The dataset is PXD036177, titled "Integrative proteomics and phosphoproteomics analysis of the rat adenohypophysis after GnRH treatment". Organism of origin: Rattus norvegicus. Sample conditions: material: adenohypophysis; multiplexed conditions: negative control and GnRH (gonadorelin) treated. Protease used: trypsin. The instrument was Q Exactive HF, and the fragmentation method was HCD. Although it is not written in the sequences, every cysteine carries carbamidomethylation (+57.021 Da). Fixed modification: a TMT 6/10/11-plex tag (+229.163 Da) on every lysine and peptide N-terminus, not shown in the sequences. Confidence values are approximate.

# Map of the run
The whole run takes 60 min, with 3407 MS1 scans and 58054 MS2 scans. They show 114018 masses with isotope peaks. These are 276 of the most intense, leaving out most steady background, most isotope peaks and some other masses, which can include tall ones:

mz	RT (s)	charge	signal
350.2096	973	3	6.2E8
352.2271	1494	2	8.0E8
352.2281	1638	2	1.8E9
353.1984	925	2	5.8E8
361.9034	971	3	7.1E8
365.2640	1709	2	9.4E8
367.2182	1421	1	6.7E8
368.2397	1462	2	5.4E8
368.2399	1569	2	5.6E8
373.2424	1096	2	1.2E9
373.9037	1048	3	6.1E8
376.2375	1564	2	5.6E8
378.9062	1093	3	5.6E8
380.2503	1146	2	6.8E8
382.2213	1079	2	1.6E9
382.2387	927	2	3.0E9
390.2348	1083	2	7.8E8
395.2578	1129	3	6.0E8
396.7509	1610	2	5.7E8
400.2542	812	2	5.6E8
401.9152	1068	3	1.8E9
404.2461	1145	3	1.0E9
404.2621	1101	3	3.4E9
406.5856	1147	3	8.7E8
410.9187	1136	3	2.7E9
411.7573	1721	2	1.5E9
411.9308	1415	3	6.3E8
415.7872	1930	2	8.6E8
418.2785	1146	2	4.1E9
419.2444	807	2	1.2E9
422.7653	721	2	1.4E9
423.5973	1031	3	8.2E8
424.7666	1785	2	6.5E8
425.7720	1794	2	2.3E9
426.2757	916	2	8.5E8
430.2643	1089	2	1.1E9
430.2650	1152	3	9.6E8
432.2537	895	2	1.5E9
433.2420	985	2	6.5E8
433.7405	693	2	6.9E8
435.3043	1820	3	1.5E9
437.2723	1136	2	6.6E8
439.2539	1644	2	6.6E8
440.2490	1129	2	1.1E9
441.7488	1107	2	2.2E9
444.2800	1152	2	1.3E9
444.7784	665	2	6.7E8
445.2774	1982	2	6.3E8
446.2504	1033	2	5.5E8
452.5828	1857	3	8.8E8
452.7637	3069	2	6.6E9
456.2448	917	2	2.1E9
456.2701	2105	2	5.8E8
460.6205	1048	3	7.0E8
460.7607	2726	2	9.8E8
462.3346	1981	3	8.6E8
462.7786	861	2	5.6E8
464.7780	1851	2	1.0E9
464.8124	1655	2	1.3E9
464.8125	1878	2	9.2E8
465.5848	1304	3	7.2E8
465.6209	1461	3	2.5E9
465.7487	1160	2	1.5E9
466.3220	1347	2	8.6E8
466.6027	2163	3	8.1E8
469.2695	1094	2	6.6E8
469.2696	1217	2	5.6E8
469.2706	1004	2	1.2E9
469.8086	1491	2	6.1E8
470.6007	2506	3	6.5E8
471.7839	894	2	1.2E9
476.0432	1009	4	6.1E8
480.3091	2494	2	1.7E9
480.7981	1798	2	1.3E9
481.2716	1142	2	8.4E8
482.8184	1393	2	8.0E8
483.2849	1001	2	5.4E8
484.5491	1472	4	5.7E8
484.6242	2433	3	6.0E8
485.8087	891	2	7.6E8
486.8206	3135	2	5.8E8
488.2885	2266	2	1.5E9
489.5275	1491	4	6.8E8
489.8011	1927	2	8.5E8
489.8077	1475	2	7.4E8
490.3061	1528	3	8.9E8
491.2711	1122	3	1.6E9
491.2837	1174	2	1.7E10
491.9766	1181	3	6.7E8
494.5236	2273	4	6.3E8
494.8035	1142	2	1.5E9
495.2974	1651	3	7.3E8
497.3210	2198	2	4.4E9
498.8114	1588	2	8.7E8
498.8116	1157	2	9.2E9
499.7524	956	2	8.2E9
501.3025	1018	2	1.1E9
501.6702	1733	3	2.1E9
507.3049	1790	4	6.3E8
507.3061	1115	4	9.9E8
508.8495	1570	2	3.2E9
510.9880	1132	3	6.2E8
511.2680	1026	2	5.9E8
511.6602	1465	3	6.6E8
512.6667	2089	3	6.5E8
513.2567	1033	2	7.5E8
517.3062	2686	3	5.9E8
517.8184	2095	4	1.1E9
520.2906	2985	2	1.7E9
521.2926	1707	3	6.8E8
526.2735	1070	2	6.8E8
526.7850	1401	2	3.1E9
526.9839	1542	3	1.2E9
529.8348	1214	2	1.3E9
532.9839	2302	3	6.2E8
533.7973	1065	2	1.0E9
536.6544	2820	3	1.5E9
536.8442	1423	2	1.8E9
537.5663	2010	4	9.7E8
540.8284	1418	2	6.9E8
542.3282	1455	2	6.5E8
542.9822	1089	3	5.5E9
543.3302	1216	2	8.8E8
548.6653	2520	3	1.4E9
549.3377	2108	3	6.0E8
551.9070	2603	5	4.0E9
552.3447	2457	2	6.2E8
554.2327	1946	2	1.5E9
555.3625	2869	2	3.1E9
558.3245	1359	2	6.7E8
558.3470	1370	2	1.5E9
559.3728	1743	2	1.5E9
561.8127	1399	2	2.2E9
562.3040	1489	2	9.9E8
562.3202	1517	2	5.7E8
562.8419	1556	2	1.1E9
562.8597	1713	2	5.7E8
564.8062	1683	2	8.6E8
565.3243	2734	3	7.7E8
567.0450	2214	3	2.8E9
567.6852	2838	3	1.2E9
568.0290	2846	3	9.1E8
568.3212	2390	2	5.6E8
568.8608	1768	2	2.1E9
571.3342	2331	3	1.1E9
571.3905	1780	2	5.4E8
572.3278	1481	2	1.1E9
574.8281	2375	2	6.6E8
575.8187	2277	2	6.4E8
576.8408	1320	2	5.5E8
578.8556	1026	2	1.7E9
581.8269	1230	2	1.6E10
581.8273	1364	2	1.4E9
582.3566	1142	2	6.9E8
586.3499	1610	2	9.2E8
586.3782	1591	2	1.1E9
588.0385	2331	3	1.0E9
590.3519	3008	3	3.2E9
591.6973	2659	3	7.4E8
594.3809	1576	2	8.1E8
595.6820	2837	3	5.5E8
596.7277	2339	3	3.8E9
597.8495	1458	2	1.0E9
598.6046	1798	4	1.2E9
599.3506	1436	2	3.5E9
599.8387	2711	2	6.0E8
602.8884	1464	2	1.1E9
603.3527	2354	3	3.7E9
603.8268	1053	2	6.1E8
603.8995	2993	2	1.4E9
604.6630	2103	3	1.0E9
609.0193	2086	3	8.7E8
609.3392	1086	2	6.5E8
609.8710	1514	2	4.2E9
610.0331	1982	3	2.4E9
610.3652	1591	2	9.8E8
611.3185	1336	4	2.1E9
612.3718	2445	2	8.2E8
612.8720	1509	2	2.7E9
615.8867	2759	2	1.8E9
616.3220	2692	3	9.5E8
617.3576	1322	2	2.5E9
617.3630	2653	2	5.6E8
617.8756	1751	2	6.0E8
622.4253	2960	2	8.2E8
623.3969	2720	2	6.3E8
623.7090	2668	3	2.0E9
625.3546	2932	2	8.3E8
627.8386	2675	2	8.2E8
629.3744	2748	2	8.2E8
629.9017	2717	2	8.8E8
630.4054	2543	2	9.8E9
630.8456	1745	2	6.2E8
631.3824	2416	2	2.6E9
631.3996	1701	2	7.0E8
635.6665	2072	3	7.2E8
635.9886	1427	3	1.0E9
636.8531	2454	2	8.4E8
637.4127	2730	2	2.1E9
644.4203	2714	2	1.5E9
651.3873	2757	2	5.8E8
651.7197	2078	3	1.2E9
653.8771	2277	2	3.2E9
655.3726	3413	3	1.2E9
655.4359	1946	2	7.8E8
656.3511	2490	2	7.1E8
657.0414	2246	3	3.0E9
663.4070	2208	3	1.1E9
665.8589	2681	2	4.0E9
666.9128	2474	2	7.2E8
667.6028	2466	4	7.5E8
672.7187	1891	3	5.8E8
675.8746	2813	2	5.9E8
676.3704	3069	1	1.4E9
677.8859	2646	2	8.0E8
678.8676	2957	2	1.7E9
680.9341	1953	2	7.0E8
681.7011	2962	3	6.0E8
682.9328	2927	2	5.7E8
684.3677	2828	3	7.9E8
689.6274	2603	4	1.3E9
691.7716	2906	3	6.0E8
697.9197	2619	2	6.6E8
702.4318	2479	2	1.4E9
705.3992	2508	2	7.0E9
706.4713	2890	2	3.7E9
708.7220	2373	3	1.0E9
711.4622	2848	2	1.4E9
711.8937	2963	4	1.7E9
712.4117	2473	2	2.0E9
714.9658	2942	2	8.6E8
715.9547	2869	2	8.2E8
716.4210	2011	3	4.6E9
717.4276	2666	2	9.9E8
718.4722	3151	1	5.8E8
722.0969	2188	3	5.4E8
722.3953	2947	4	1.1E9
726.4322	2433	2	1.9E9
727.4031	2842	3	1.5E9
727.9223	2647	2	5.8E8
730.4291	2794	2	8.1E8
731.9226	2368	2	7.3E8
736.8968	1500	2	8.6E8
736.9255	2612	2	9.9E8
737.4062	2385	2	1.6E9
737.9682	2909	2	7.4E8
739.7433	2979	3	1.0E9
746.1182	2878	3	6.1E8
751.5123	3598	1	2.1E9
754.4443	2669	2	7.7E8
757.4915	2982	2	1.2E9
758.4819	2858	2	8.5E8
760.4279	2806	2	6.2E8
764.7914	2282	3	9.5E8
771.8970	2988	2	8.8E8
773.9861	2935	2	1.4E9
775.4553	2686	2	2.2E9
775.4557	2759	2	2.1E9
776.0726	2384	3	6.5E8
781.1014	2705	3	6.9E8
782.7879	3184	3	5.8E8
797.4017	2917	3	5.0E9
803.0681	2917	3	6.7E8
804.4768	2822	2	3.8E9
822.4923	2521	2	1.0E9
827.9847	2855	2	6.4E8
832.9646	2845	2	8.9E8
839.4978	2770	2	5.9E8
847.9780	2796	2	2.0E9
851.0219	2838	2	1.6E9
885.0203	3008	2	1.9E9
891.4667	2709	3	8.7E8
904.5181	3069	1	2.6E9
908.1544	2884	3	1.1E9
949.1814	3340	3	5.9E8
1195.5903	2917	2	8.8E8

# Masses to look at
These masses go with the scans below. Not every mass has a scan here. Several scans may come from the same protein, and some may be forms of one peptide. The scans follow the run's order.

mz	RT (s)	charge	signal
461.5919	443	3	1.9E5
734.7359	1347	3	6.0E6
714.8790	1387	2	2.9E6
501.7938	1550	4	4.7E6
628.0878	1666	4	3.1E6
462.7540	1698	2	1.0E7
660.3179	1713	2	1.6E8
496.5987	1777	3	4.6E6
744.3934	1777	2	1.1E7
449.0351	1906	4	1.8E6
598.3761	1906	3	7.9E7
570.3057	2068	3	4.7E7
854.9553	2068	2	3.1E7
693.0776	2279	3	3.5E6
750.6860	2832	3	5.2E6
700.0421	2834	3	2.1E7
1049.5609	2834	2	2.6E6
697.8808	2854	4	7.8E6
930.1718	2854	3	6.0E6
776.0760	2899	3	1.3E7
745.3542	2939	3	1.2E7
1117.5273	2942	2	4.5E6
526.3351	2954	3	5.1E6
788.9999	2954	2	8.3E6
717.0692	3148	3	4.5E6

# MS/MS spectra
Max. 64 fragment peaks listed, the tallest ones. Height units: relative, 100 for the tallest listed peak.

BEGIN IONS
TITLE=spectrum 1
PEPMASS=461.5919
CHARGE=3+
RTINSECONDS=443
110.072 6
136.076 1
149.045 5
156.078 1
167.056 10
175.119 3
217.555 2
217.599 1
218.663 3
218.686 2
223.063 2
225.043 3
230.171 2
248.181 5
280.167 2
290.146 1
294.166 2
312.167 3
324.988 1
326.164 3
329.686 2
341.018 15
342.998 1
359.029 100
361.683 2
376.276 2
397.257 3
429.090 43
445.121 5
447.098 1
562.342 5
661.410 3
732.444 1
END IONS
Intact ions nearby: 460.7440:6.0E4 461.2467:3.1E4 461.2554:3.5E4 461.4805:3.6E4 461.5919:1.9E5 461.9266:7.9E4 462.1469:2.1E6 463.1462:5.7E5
Plausible peptides:
1. HM(+15.99)HAVGEK (90%)
Ion assignments: 110.072 -> immonium H | 230.171 -> tag ion | 326.164 -> b3 2+ | 361.683 -> b4 2+ | 376.276 -> y1 | 562.342 -> y3 | 661.410 -> y4 | 732.444 -> y5

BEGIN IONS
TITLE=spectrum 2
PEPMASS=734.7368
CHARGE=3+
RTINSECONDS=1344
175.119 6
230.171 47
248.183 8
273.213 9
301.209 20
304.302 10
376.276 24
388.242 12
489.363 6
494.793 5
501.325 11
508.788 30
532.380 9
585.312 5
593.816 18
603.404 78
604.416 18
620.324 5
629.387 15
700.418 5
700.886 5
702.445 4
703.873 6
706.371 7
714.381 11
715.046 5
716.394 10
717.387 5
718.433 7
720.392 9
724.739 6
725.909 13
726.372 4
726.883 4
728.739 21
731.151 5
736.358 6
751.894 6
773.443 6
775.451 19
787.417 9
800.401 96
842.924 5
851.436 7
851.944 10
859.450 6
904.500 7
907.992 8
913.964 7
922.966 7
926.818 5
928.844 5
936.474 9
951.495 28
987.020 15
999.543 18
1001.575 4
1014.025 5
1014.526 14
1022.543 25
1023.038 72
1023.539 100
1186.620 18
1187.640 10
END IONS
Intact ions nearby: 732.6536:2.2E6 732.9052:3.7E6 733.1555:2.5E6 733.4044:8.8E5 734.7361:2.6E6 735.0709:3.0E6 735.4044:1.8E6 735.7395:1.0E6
Plausible peptides:
1. ASLQSGSRPGQEGDGGLK (99%)
Ion assignments: 230.171 -> tag ion | 273.213 -> a1 | 301.209 -> b1 | 376.276 -> y1 | 388.242 -> b2 | 489.363 -> y2 | 501.325 -> b3 | 508.788 -> b8 2+ | 585.312 -> y10-NH3 2+ | 593.816 -> y10 2+ | 603.404 -> y4 | 629.387 -> b4 | 700.418 -> y5-H2O | 706.371 -> y12-H2O 2+ | 714.381 -> b12 2+ | 718.433 -> y5 | 728.739 -> prec-H2O 3+ | 773.443 -> b6 | 775.451 -> y6 | 787.417 -> y14 2+ | 800.401 -> b14 2+ | 842.924 -> y15-NH3 2+ | 851.436 -> y15 2+ | 851.944 -> y15 2+ M+1 | 904.500 -> y7 | 907.992 -> y16 2+ | 913.964 -> b17 2+ | 951.495 -> y17 2+ | 999.543 -> b8-NH3 | 1014.526 -> y8-H2O | 1186.620 -> y10

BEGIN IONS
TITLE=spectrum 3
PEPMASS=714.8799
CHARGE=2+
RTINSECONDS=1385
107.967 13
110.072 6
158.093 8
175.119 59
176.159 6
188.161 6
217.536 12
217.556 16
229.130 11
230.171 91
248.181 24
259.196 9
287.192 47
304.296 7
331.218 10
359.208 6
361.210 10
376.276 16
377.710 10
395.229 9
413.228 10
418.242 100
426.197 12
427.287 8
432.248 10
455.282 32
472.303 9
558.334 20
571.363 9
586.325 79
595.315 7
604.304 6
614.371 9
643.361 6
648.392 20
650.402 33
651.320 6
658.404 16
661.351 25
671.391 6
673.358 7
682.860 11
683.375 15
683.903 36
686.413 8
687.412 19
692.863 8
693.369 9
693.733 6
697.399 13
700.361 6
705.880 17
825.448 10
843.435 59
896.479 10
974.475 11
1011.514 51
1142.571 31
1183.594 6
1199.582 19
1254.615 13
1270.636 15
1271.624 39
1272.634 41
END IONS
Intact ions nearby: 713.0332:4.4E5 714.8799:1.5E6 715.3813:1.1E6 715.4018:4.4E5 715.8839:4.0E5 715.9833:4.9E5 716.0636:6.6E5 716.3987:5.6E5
Plausible peptides:
1. GPAMPAAADTAAR (99%)
Ion assignments: 158.093 -> y1-NH3 | 175.119 -> y1 | 229.130 -> y2-NH3 | 230.171 -> tag ion | 259.196 -> a1 | 287.192 -> b1 | 418.242 -> y4 | 426.197 -> int(PAAAD) | 427.287 -> a3 | 455.282 -> b3 | 586.325 -> b4 | 604.304 -> y6 | 683.375 -> b5 | 705.880 -> prec-H2O 2+ | 825.448 -> b7 | 843.435 -> y9 | 896.479 -> b8 | 974.475 -> y10 | 1011.514 -> b9 | 1142.571 -> y12 | 1183.594 -> b11

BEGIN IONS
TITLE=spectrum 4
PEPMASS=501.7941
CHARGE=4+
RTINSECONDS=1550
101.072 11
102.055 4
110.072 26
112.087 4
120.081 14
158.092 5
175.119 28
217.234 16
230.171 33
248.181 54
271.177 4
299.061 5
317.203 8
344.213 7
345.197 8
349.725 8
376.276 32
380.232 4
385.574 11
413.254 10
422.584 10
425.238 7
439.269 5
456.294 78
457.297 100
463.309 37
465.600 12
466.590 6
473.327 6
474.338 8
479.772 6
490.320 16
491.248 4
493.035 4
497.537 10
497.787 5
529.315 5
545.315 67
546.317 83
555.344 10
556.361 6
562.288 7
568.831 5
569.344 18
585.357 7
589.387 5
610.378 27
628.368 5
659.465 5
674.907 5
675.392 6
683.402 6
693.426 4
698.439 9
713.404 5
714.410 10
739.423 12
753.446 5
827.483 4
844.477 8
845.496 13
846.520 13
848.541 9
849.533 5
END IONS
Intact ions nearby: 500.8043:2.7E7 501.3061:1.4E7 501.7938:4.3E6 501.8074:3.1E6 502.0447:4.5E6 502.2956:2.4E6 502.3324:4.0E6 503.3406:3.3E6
Plausible peptides: unidentified

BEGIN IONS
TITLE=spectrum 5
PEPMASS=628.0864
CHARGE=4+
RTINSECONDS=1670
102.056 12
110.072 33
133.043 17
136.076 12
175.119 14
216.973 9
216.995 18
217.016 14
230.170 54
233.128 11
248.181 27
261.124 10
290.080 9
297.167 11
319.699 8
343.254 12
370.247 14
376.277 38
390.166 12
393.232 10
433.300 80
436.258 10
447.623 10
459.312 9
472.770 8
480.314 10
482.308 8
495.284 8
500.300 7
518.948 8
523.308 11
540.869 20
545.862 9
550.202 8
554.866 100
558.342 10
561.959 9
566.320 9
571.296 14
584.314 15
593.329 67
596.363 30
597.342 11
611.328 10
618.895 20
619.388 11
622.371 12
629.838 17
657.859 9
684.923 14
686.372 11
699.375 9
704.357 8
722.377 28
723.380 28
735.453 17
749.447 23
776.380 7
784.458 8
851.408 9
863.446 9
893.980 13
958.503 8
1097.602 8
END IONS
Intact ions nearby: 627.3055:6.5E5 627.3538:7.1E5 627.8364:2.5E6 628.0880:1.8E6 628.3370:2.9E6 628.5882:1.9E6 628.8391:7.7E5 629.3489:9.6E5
Plausible peptides:
1. IHTGLKPYECEECGK as its M+1 isotope (99%)
Ion assignments: 102.056 -> immonium E | 110.072 -> immonium H | 133.043 -> immonium C(cam) | 136.076 -> immonium Y | 230.170 -> tag ion | 233.128 -> int(PY-CO) | 261.124 -> int(PY) | 290.080 -> int(EC) | 297.167 -> y3 2+ | 319.699 -> b4 2+ | 343.254 -> b1 | 370.247 -> b6 3+ | 376.277 -> y1 | 390.166 -> int(PYE) | 433.300 -> y2 | 480.314 -> b2 | 545.862 -> b6-H2O 2+ | 550.202 -> int(PYEC) | 554.866 -> b6 2+ | 593.329 -> y3 | 684.923 -> b8 2+ | 704.357 -> y4-H2O | 722.377 -> y4 | 723.380 -> y4 M+1 | 749.447 -> b9 2+ | 851.408 -> y5 | 893.980 -> b11 2+ | 958.503 -> b12 2+

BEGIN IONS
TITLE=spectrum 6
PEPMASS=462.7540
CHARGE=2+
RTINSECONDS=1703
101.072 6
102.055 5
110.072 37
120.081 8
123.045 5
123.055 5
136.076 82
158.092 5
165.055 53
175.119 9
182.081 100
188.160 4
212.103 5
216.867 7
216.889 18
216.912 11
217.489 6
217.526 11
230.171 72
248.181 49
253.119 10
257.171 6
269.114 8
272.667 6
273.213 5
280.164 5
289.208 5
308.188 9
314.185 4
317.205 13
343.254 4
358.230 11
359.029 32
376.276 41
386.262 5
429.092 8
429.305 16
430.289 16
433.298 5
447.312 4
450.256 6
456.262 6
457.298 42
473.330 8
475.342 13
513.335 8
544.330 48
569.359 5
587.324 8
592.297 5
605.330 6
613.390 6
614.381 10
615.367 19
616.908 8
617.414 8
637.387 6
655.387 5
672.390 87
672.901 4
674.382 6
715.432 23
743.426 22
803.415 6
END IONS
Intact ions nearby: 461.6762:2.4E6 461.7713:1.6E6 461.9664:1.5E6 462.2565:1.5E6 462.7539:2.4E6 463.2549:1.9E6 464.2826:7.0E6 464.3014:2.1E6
Plausible peptides: none found

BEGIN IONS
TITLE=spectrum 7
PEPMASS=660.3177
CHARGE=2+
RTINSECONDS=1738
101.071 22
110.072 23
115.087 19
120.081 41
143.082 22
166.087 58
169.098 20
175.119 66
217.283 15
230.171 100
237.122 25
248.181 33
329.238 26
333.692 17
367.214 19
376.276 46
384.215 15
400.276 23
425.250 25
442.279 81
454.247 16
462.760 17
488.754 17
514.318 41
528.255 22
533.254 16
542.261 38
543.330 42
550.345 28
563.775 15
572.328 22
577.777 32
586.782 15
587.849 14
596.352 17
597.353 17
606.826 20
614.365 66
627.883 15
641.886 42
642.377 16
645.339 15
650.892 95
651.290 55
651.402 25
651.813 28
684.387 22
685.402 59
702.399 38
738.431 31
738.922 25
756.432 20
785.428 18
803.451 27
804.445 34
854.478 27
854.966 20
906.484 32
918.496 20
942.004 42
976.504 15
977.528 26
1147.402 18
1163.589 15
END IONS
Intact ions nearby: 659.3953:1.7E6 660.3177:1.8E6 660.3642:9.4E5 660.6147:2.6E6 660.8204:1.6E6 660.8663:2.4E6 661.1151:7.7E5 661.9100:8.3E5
Plausible peptides: unidentified

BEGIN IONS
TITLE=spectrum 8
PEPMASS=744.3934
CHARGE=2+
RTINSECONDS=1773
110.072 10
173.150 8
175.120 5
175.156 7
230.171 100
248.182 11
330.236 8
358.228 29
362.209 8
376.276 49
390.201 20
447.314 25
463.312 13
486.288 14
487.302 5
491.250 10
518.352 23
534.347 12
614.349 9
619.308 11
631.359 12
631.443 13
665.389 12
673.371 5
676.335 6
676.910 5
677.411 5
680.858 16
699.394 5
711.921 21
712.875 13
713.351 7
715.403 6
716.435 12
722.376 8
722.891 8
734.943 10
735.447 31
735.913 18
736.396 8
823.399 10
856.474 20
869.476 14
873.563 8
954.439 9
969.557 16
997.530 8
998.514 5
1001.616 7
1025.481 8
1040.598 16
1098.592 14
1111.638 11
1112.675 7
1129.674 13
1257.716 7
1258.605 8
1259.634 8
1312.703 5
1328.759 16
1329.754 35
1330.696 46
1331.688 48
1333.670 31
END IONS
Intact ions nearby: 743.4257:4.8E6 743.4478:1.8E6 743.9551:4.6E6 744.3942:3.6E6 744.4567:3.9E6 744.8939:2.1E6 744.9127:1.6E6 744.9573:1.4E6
Plausible peptides:
1. CTQGFMASK (99%)
Ion assignments: 230.171 -> tag ion | 362.209 -> a1 | 376.276 -> y1 | 390.201 -> b1 | 463.312 -> y2 | 491.250 -> b2 | 534.347 -> y3 | 619.308 -> b3 | 665.389 -> y4 | 676.335 -> b4 | 823.399 -> b5 | 869.476 -> y6 | 954.439 -> b6 | 997.530 -> y7 | 1025.481 -> b7 | 1098.592 -> y8

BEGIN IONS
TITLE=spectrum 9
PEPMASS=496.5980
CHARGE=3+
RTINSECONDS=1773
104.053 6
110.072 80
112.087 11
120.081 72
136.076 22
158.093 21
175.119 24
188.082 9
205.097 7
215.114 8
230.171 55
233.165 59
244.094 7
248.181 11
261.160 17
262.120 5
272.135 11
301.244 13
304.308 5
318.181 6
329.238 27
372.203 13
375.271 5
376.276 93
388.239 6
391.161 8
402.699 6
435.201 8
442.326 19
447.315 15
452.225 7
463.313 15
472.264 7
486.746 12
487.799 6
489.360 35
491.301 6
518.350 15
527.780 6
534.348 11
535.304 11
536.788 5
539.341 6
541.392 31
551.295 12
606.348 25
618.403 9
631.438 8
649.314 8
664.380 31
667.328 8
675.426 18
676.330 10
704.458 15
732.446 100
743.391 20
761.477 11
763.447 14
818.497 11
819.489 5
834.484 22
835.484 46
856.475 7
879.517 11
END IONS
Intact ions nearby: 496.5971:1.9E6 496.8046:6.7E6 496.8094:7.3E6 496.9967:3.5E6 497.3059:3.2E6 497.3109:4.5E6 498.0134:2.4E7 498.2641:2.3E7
Same neutral mass as scan 8, in a different charge state and at about the same time. The peaks in common include that scan's b4, y1, y2 and y3.
Plausible peptides:
1. CTQGFMASK (95%)
Ion assignments: 104.053 -> immonium M | 120.081 -> immonium F | 230.171 -> tag ion | 376.276 -> y1 | 463.313 -> y2 | 534.348 -> y3 | 676.330 -> b4

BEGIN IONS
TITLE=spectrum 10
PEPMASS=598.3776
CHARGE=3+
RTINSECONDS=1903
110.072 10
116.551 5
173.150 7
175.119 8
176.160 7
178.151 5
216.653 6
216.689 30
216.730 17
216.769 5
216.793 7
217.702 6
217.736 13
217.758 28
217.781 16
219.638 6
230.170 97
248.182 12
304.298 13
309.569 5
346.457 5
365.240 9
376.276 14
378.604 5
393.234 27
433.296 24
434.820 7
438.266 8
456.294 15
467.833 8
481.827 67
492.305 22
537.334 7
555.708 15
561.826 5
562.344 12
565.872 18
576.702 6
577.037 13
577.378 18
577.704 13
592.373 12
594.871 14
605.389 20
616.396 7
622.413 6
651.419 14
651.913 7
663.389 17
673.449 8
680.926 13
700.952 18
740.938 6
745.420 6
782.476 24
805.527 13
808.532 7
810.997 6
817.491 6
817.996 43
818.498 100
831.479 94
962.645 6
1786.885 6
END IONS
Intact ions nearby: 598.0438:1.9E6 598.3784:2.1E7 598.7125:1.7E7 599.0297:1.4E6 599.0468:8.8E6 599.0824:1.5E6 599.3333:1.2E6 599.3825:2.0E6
Plausible peptides:
1. YVLKPATEGK (99%)
Ion assignments: 230.170 -> tag ion | 365.240 -> a1 | 376.276 -> y1 | 393.234 -> b1 | 433.296 -> y2 | 481.827 -> b4 2+ | 492.305 -> b2 | 562.344 -> y3 | 565.872 -> b6 2+ | 592.373 -> prec-H2O 3+ | 594.871 -> y7 2+ | 605.389 -> b3 | 616.396 -> b7 2+ | 651.419 -> y8 2+ | 663.389 -> y4 | 680.926 -> b8 2+ | 700.952 -> y9 2+ | 831.479 -> y6 | 962.645 -> b4

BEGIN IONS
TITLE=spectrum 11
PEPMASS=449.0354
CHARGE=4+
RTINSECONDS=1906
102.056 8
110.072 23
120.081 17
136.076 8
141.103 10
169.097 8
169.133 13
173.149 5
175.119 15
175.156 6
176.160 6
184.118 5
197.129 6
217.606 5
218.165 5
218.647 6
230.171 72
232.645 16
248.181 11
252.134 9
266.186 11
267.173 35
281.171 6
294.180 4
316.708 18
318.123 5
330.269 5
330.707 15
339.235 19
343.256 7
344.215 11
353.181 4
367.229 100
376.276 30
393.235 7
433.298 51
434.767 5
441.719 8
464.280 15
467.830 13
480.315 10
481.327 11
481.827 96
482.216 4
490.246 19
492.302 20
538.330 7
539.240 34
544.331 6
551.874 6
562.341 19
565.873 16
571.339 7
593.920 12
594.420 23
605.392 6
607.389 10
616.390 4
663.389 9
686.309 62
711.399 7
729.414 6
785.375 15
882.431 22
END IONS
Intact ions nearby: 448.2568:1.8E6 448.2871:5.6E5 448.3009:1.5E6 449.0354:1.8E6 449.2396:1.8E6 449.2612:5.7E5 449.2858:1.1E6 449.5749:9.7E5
Same neutral mass as scan 10, at another charge and at about the same time. Recurring here: scan 10's b3, b4 2+, b6 2+, b7 2+, y1, y2, y3 and y4.
Plausible peptides:
1. YVLKPATEGK (99%)
Ion assignments: 102.056 -> immonium E | 136.076 -> immonium Y | 230.171 -> tag ion | 376.276 -> y1 | 393.235 -> b1 | 433.298 -> y2 | 481.827 -> b4 2+ | 492.302 -> b2 | 544.331 -> y3-H2O | 562.341 -> y3 | 565.873 -> b6 2+ | 605.392 -> b3 | 607.389 -> b7-H2O 2+ | 616.390 -> b7 2+ | 663.389 -> y4
Probable second peptide in the scan: HPPVFGFCR, 3+, precursor 449.24. Ions: 175.119 -> y1 | 464.280 -> b2 | 482.216 -> y3 | 539.240 -> y4 | 686.309 -> y5 | 785.375 -> y6 | 882.431 -> y7

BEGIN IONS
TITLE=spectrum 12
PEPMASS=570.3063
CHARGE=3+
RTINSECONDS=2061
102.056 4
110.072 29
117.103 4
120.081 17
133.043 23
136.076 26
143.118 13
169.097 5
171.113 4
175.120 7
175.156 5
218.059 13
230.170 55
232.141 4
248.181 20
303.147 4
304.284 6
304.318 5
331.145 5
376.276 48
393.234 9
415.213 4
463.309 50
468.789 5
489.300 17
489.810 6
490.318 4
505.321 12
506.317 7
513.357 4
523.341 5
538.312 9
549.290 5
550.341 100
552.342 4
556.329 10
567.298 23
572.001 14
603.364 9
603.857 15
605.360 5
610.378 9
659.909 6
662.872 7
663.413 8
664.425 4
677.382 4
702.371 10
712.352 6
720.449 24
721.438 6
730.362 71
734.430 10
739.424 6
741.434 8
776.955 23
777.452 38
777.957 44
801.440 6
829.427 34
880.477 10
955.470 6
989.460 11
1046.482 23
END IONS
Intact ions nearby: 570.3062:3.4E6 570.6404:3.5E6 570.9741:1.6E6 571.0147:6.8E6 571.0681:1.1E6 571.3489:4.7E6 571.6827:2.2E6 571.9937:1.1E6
Plausible peptides:
1. SYSYVCGISSK (99%)
Ion assignments: 133.043 -> immonium C(cam) | 136.076 -> immonium Y | 143.118 -> int(GI-CO) | 171.113 -> int(GI) | 218.059 -> int(CG) | 230.170 -> tag ion | 331.145 -> int(CGI) | 376.276 -> y1 | 463.309 -> y2 | 549.290 -> b3-H2O | 550.341 -> y3 | 567.298 -> b3 | 702.371 -> a4 | 712.352 -> b4-H2O | 720.449 -> y5 | 730.362 -> b4 | 801.440 -> a5 | 829.427 -> b5 | 880.477 -> y6 | 989.460 -> b6 | 1046.482 -> b7

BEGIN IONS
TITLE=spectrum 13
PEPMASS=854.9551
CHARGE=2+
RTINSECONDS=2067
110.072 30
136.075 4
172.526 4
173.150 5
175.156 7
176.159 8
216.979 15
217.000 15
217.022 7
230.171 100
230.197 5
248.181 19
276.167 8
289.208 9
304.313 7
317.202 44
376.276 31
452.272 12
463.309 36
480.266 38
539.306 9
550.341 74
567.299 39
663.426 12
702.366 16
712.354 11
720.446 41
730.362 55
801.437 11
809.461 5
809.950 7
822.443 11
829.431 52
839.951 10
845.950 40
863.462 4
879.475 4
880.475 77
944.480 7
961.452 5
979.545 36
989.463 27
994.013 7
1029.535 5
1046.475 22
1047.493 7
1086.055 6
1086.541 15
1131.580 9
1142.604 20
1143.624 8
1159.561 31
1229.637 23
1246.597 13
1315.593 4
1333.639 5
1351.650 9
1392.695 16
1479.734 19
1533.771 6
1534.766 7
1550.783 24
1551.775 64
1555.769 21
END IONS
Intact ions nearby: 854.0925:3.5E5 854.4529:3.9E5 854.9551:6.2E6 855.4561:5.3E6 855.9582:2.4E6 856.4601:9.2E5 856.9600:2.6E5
Same neutral mass as scan 12, in a different charge state and at about the same time. Shared peaks include that scan's b5, b6, b7, y1, y2, y3, y5 and y6.
Plausible peptides:
1. SYSYVCGISSK (99%)
Ion assignments: 136.075 -> immonium Y | 230.171 -> tag ion | 289.208 -> a1 | 317.202 -> b1 | 376.276 -> y1 | 452.272 -> a2 | 463.309 -> y2 | 480.266 -> b2 | 539.306 -> a3 | 550.341 -> y3 | 567.299 -> b3 | 663.426 -> y4 | 702.366 -> a4 | 712.354 -> b4-H2O | 720.446 -> y5 | 730.362 -> b4 | 801.437 -> a5 | 829.431 -> b5 | 845.950 -> prec-H2O 2+ | 880.475 -> y6 | 979.545 -> y7 | 989.463 -> b6 | 1046.475 -> b7 | 1142.604 -> y8 | 1159.561 -> b8 | 1229.637 -> y9 | 1246.597 -> b9 | 1333.639 -> b10 | 1392.695 -> y10

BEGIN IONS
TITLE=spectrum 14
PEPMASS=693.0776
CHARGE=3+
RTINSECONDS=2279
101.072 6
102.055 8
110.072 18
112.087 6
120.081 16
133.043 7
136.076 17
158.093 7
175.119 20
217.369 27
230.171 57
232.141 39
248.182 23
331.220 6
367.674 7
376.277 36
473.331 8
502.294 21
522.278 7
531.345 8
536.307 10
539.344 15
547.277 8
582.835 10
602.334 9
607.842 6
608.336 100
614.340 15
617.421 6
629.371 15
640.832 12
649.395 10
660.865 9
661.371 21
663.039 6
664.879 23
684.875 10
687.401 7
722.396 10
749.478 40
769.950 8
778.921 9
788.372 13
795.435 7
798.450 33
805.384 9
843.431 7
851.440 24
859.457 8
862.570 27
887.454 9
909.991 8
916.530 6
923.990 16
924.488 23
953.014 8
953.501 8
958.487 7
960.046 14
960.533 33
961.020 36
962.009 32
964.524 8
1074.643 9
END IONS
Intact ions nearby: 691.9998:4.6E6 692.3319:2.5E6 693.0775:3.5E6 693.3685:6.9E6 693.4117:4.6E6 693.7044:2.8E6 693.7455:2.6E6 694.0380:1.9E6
Plausible peptides:
1. TEGKEPDIPLYK (99%)
Ion assignments: 102.055 -> immonium E | 136.076 -> immonium Y | 230.171 -> tag ion | 331.220 -> b1 | 376.277 -> y1 | 502.294 -> b5 2+ | 536.307 -> int(PDIPL) | 539.344 -> y2 | 608.336 -> b7 2+ | 664.879 -> b8 2+ | 687.401 -> prec-NH3 3+ | 749.478 -> y4 | 769.950 -> b10 2+ | 862.570 -> y5 | 1074.643 -> y7

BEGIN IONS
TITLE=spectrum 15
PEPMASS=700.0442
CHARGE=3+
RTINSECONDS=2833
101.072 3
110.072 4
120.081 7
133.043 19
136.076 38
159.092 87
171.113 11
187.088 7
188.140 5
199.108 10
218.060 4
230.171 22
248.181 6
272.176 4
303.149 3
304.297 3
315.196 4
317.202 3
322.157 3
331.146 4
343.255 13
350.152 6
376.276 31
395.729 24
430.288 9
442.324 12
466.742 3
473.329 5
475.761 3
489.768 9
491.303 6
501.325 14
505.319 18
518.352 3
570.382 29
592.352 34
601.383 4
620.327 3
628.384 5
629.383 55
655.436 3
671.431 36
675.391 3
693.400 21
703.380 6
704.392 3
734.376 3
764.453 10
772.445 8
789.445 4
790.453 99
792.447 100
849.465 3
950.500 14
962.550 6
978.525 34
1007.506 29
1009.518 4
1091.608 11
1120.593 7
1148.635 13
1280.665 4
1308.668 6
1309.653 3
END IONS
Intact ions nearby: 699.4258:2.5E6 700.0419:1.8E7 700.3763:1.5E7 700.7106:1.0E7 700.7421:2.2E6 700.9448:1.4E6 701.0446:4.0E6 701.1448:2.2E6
Plausible peptides:
1. SIAQYWLGCPTSEK (99%)
Ion assignments: 101.072 -> immonium Q | 133.043 -> immonium C(cam) | 136.076 -> immonium Y | 159.092 -> immonium W | 171.113 -> int(LG) | 199.108 -> int(PT) | 218.060 -> int(GC) | 230.171 -> tag ion | 317.202 -> b1 | 322.157 -> int(YW-CO) | 331.146 -> int(LGC) | 350.152 -> int(YW) | 376.276 -> y1 | 395.729 -> y5 2+ | 430.288 -> b2 | 466.742 -> y6-H2O 2+ | 473.329 -> a3 | 501.325 -> b3 | 505.319 -> y2 | 592.352 -> y3 | 629.383 -> b4 | 675.391 -> y4-H2O | 693.400 -> y4 | 764.453 -> a5 | 772.445 -> y5-H2O | 790.453 -> y5 | 792.447 -> b5 | 978.525 -> b6 | 1007.506 -> y7 | 1091.608 -> b7 | 1120.593 -> y8 | 1148.635 -> b8 | 1280.665 -> a9 | 1308.668 -> b9

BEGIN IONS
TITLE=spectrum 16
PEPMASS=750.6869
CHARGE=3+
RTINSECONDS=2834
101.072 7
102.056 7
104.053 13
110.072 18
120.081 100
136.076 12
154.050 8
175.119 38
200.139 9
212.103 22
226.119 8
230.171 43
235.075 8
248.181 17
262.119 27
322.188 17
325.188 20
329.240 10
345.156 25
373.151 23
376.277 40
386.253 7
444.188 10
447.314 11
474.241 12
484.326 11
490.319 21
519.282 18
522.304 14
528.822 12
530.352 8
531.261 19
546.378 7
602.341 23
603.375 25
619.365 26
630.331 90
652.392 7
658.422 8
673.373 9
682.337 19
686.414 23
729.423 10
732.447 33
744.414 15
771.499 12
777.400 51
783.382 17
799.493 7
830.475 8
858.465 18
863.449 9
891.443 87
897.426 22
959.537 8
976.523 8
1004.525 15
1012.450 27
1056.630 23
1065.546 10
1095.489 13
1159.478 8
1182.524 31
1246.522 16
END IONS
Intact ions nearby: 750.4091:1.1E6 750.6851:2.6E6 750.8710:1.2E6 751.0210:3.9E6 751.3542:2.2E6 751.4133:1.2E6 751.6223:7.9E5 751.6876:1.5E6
Plausible peptides:
1. EDGVFNISM(+15.99)DNTCSLFR (99%)
Ion assignments: 102.056 -> immonium E | 104.053 -> immonium M | 120.081 -> immonium F | 175.119 -> y1 | 230.171 -> tag ion | 235.075 -> int(SM(+15.99)) | 262.119 -> int(FN) | 322.188 -> y2 | 474.241 -> b2 | 522.304 -> y4 | 531.261 -> b3 | 630.331 -> b4 | 682.337 -> y5 | 777.400 -> b5 | 783.382 -> y6 | 863.449 -> a6 | 891.443 -> b6 | 897.426 -> y7 | 1004.525 -> b7 | 1012.450 -> y8 | 1095.489 -> y9-CH4SO | 1182.524 -> y10-CH4SO | 1246.522 -> y10

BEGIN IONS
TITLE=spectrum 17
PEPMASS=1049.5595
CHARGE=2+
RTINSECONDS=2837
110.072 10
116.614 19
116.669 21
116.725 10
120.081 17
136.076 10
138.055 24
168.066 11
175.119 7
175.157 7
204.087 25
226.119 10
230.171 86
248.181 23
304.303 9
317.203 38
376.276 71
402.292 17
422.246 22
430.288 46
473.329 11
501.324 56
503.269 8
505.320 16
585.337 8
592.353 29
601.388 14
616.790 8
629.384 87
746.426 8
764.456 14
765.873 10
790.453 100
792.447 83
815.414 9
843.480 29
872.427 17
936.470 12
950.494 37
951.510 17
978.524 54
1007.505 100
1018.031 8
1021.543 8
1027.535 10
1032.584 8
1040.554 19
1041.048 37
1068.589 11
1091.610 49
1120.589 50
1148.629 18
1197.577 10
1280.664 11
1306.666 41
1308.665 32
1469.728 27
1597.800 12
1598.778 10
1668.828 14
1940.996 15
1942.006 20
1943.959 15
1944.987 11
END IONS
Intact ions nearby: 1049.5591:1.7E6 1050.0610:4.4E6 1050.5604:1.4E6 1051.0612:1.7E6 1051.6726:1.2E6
Same neutral mass as scan 15, at another charge and at about the same time. Shared peaks include scan 15's b8, b9, y1, y2, y3, y5, y7 and y8.
Plausible peptides:
1. SIAQYWLGCPTSEK (99%)
Ion assignments: 136.076 -> immonium Y | 230.171 -> tag ion | 317.203 -> b1 | 376.276 -> y1 | 402.292 -> a2 | 430.288 -> b2 | 473.329 -> a3 | 501.324 -> b3 | 505.320 -> y2 | 592.353 -> y3 | 601.388 -> a4 | 629.384 -> b4 | 764.456 -> a5 | 790.453 -> y5 | 792.447 -> b5 | 978.524 -> b6 | 1007.505 -> y7 | 1040.554 -> prec-H2O 2+ | 1041.048 -> prec-NH3 2+ | 1091.610 -> b7 | 1120.589 -> y8 | 1148.629 -> b8 | 1280.664 -> a9 | 1306.666 -> y9 | 1308.665 -> b9 | 1469.728 -> y10 | 1597.800 -> y11 | 1668.828 -> y12

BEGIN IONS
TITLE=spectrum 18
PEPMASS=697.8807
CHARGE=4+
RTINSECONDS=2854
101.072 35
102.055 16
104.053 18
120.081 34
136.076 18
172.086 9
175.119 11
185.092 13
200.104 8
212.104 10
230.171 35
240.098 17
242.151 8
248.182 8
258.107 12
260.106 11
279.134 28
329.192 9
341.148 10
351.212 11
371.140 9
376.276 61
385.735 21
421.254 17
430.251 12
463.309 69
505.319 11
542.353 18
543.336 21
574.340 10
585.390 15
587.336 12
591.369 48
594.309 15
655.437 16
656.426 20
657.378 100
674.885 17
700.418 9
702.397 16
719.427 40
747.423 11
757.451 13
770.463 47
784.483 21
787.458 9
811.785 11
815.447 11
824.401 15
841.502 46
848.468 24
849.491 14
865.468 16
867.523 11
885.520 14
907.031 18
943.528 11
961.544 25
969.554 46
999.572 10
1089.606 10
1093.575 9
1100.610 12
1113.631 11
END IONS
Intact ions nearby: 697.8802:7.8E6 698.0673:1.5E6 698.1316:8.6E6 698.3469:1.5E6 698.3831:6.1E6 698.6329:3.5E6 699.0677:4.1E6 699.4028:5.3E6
Plausible peptides:
1. EALNLAQMQEQTLQLEQQSK (99%)
Ion assignments: 101.072 -> immonium Q | 102.055 -> immonium E | 104.053 -> immonium M | 200.104 -> int(AQ) | 230.171 -> tag ion | 240.098 -> int(QE-H2O) | 242.151 -> int(LQ) | 258.107 -> int(QE) | 260.106 -> int(QM) | 351.212 -> y4-H2O 2+ | 376.276 -> y1 | 430.251 -> b2 | 463.309 -> y2 | 543.336 -> b3 | 574.340 -> y3-NH3 | 591.369 -> y3 | 657.378 -> b4 | 702.397 -> y4-NH3 | 719.427 -> y4 | 770.463 -> b5 | 841.502 -> b6 | 848.468 -> y5 | 969.554 -> b7 | 1089.606 -> y7 | 1100.610 -> b8

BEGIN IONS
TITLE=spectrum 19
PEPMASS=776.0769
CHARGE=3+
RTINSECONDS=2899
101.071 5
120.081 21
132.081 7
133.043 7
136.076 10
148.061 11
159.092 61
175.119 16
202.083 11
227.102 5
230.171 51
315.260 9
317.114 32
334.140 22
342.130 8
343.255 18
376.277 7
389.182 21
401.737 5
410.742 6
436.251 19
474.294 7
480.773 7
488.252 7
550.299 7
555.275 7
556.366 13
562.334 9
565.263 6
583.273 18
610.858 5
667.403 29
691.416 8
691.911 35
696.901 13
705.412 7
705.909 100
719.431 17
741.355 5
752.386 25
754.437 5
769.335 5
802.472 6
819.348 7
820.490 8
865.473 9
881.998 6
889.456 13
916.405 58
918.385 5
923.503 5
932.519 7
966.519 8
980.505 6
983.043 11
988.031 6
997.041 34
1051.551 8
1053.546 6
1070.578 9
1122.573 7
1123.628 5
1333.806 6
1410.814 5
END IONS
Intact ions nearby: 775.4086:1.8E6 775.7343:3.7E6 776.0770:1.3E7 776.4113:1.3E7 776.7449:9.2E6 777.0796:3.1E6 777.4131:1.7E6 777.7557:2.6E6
Plausible peptides:
1. IMYDLTSKPPGTTEWE (99%)
Ion assignments: 136.076 -> immonium Y | 148.061 -> y1 | 159.092 -> immonium W | 230.171 -> tag ion | 315.260 -> a1 | 334.140 -> y2 | 343.255 -> b1 | 474.294 -> b2 | 583.273 -> int(PPGTTE) | 696.901 -> b8-H2O 2+ | 705.909 -> b8 2+ | 752.386 -> b4 | 754.437 -> b9 2+ | 819.348 -> y7 | 865.473 -> b5 | 881.998 -> b12 2+ | 916.405 -> y8 | 932.519 -> b13 2+ | 966.519 -> b6 | 988.031 -> b14-H2O 2+ | 997.041 -> b14 2+ | 1053.546 -> b7 | 1410.814 -> b8

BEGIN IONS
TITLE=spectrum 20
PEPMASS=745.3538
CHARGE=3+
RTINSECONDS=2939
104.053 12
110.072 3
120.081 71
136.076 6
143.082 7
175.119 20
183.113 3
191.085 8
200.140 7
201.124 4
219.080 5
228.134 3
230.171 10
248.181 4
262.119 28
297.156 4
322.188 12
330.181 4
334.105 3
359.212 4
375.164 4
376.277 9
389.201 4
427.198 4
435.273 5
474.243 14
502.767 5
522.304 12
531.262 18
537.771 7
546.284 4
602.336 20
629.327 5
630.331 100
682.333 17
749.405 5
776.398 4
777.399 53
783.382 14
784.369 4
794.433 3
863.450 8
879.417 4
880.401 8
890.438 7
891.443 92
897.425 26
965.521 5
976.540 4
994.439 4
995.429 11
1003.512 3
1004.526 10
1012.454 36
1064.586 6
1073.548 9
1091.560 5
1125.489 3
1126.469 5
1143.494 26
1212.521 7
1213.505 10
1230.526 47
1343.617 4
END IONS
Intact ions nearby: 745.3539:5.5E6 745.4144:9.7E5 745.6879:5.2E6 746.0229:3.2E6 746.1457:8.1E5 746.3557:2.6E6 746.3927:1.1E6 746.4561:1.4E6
Relative to scan 16, the neutral mass is about 16.00 Da lighter. Recurring here: that scan's b7, y1, y2, y4, y5, y6, y7 and y8. Shifted by that mass: scan 16's y10 to 1230.526.
Plausible peptides:
1. EDGVFNISMDNTCSLFR (99%)
Ion assignments: 104.053 -> immonium M | 120.081 -> immonium F | 175.119 -> y1 | 183.113 -> int(IS-H2O) | 191.085 -> int(SM-CO) | 200.140 -> int(NI-CO) | 201.124 -> int(IS) | 219.080 -> int(SM) | 228.134 -> int(NI) | 230.171 -> tag ion | 262.119 -> int(FN) | 322.188 -> y2 | 334.105 -> int(SMD) | 359.212 -> b1 | 435.273 -> y3 | 474.243 -> b2 | 522.304 -> y4 | 531.262 -> b3 | 602.336 -> a4 | 630.331 -> b4 | 682.333 -> y5 | 749.405 -> a5 | 777.399 -> b5 | 783.382 -> y6 | 863.450 -> a6 | 879.417 -> y7-H2O | 880.401 -> y7-NH3 | 891.443 -> b6 | 897.425 -> y7 | 994.439 -> y8-H2O | 995.429 -> y8-NH3 | 1004.526 -> b7 | 1012.454 -> y8 | 1073.548 -> b8-H2O | 1091.560 -> b8 | 1125.489 -> y9-H2O | 1126.469 -> y9-NH3 | 1143.494 -> y9 | 1212.521 -> y10-H2O | 1213.505 -> y10-NH3 | 1230.526 -> y10 | 1343.617 -> y11

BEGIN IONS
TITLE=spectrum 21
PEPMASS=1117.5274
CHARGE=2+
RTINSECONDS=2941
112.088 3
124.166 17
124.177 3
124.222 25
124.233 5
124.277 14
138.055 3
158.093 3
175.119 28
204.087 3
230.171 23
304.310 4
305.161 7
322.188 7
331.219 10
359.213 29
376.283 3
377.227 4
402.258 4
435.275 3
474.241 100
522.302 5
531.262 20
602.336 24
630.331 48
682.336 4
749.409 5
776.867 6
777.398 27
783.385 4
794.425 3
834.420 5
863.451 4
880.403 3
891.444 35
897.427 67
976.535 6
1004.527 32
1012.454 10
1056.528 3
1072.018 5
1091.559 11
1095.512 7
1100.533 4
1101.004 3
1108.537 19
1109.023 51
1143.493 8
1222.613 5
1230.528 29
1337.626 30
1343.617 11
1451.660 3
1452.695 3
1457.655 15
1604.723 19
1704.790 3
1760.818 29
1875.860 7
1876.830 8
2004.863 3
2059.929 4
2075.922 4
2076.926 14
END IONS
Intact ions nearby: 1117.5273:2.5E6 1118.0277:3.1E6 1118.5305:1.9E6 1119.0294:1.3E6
Same neutral mass as scan 20, at another charge and at about the same time. The peaks in common include that scan's y4, y5, y6, y7, y8, y9, y10 and y11.
Plausible peptides:
1. EDGVFNISMDNTCSLFR (99%)
Ion assignments: 112.088 -> immonium R-NH3 | 158.093 -> y1-NH3 | 175.119 -> y1 | 230.171 -> tag ion | 305.161 -> y2-NH3 | 322.188 -> y2 | 331.219 -> a1 | 359.213 -> b1 | 435.275 -> y3 | 474.241 -> b2 | 522.302 -> y4 | 531.262 -> b3 | 602.336 -> a4 | 630.331 -> b4 | 682.336 -> y5 | 749.409 -> a5 | 777.398 -> b5 | 783.385 -> y6 | 863.451 -> a6 | 880.403 -> y7-NH3 | 891.444 -> b6 | 897.427 -> y7 | 976.535 -> a7 | 1004.527 -> b7 | 1012.454 -> y8 | 1091.559 -> b8 | 1109.023 -> prec-NH3 2+ | 1143.493 -> y9 | 1230.528 -> y10 | 1337.626 -> b10 | 1343.617 -> y11 | 1451.660 -> b11 | 1457.655 -> y12 | 1604.723 -> y13 | 1760.818 -> y15 | 2059.929 -> b16

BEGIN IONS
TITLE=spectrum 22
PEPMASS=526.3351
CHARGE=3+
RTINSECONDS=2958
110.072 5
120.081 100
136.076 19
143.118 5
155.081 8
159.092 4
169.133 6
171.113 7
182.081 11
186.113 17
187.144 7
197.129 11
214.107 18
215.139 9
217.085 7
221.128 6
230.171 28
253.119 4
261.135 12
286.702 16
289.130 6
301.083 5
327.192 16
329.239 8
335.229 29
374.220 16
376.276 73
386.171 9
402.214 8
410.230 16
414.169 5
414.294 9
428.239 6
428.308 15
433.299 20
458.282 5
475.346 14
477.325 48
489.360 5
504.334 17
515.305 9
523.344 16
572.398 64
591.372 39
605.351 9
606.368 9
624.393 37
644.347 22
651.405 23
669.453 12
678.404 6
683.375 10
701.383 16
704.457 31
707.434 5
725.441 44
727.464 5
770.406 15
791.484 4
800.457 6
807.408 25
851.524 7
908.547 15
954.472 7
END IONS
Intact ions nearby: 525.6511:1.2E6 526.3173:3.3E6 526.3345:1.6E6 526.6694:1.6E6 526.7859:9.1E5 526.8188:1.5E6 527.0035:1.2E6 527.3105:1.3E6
Plausible peptides:
1. VVYIFGPPVK (99%)
Ion assignments: 120.081 -> immonium F | 136.076 -> immonium Y | 155.081 -> int(GP) | 169.133 -> int(PV-CO) | 197.129 -> int(PV) | 230.171 -> tag ion | 286.702 -> y3 2+ | 329.239 -> b1 | 335.229 -> y4 2+ | 376.276 -> y1 | 428.308 -> b2 | 475.346 -> y2 | 572.398 -> y3 | 591.372 -> b3 | 669.453 -> y4 | 704.457 -> b4 | 851.524 -> b5 | 908.547 -> b6

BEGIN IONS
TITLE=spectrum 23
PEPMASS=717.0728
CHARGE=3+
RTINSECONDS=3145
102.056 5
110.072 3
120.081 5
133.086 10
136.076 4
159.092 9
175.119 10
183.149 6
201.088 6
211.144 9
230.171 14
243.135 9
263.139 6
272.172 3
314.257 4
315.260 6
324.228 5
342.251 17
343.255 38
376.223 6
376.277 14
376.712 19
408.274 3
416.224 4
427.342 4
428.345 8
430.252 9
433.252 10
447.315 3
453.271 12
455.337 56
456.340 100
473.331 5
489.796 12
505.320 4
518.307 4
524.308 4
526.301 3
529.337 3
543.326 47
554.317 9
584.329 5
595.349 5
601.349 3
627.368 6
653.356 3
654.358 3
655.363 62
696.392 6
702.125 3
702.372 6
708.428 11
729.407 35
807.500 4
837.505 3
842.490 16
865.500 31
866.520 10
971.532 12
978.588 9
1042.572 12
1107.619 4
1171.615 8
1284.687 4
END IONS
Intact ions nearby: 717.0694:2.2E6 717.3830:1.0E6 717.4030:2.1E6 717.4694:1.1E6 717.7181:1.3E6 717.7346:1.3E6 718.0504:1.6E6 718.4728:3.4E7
Plausible peptides:
1. AEPGAPLLEAELWPSLAR (90%)
Ion assignments: 102.056 -> immonium E | 159.092 -> immonium W | 175.119 -> y1 | 230.171 -> tag ion | 324.228 -> int(PLL) | 430.252 -> b2 | 453.271 -> int(PLLE) | 524.308 -> int(PLLEA) | 526.301 -> y5-NH3 | 543.326 -> y5 | 584.329 -> b4 | 627.368 -> a5 | 653.356 -> int(PLLEAE) | 655.363 -> b5 | 729.407 -> y6 | 837.505 -> a7 | 842.490 -> y7 | 865.500 -> b7 | 971.532 -> y8 | 978.588 -> b8 | 1042.572 -> y9 | 1107.619 -> b9 | 1171.615 -> y10 | 1284.687 -> y11

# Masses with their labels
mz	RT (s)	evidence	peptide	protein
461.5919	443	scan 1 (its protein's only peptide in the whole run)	HM(+15.99)HAVGEK	Aptx (rests on one peptide)
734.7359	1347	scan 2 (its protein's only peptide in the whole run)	ASLQSGSRPGQEGDGGLK	Hexim1 (rests on one peptide)
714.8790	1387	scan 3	GPAMPAAADTAAR	Zfp511
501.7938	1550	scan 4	unknown	-
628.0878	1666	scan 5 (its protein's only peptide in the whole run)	IHTGLKPYECEECGK as its M+1 isotope	Zkscan3 (rests on one peptide)
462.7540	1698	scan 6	unknown	-
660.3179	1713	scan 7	unknown	-
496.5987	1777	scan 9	CTQGFMASK	Vtn
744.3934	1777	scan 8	CTQGFMASK	Vtn
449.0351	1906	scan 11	YVLKPATEGK	Atad3a
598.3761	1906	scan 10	YVLKPATEGK	Atad3a
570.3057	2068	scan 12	SYSYVCGISSK	Gmps
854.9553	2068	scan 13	SYSYVCGISSK	Gmps
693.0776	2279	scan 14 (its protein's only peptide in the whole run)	TEGKEPDIPLYK	Drosha (rests on one peptide)
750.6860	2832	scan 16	EDGVFNISM(+15.99)DNTCSLFR	Gmps
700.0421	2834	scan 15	SIAQYWLGCPTSEK	Vtn
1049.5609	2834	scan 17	SIAQYWLGCPTSEK	Vtn
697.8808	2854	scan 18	EALNLAQMQEQTLQLEQQSK	Atad3a
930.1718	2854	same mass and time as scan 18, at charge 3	EALNLAQMQEQTLQLEQQSK	Atad3a
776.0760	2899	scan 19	IMYDLTSKPPGTTEWE	Gmps
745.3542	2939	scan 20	EDGVFNISMDNTCSLFR	Gmps
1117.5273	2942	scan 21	EDGVFNISMDNTCSLFR	Gmps
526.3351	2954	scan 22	VVYIFGPPVK	Gmps
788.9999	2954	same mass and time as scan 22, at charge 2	VVYIFGPPVK	Gmps
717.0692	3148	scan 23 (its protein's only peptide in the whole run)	AEPGAPLLEAELWPSLAR	Pgghg (rests on one peptide)

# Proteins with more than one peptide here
- Scans 8, 9, 15 and 17: 2 peptides of Aa1018 (Vtn, Q7TQ11). These scans cover residues 28-36 and 477-490 of its 490 residues.
- Scans 10, 11 and 18: 2 peptides of ATPase family AAA domain-containing protein 3A (Atad3a, Q3KRE0). These scans cover residues 72-91 and 491-500 of its 591 residues.
- Scans 12, 13, 16, 19, 20, 21 and 22: 4 peptides of GMP synthase [glutamine-hydrolyzing] (Gmps, Q4V7C6). These scans cover residues 125-141, 525-535, 560-569 and 678-693 of its 693 residues.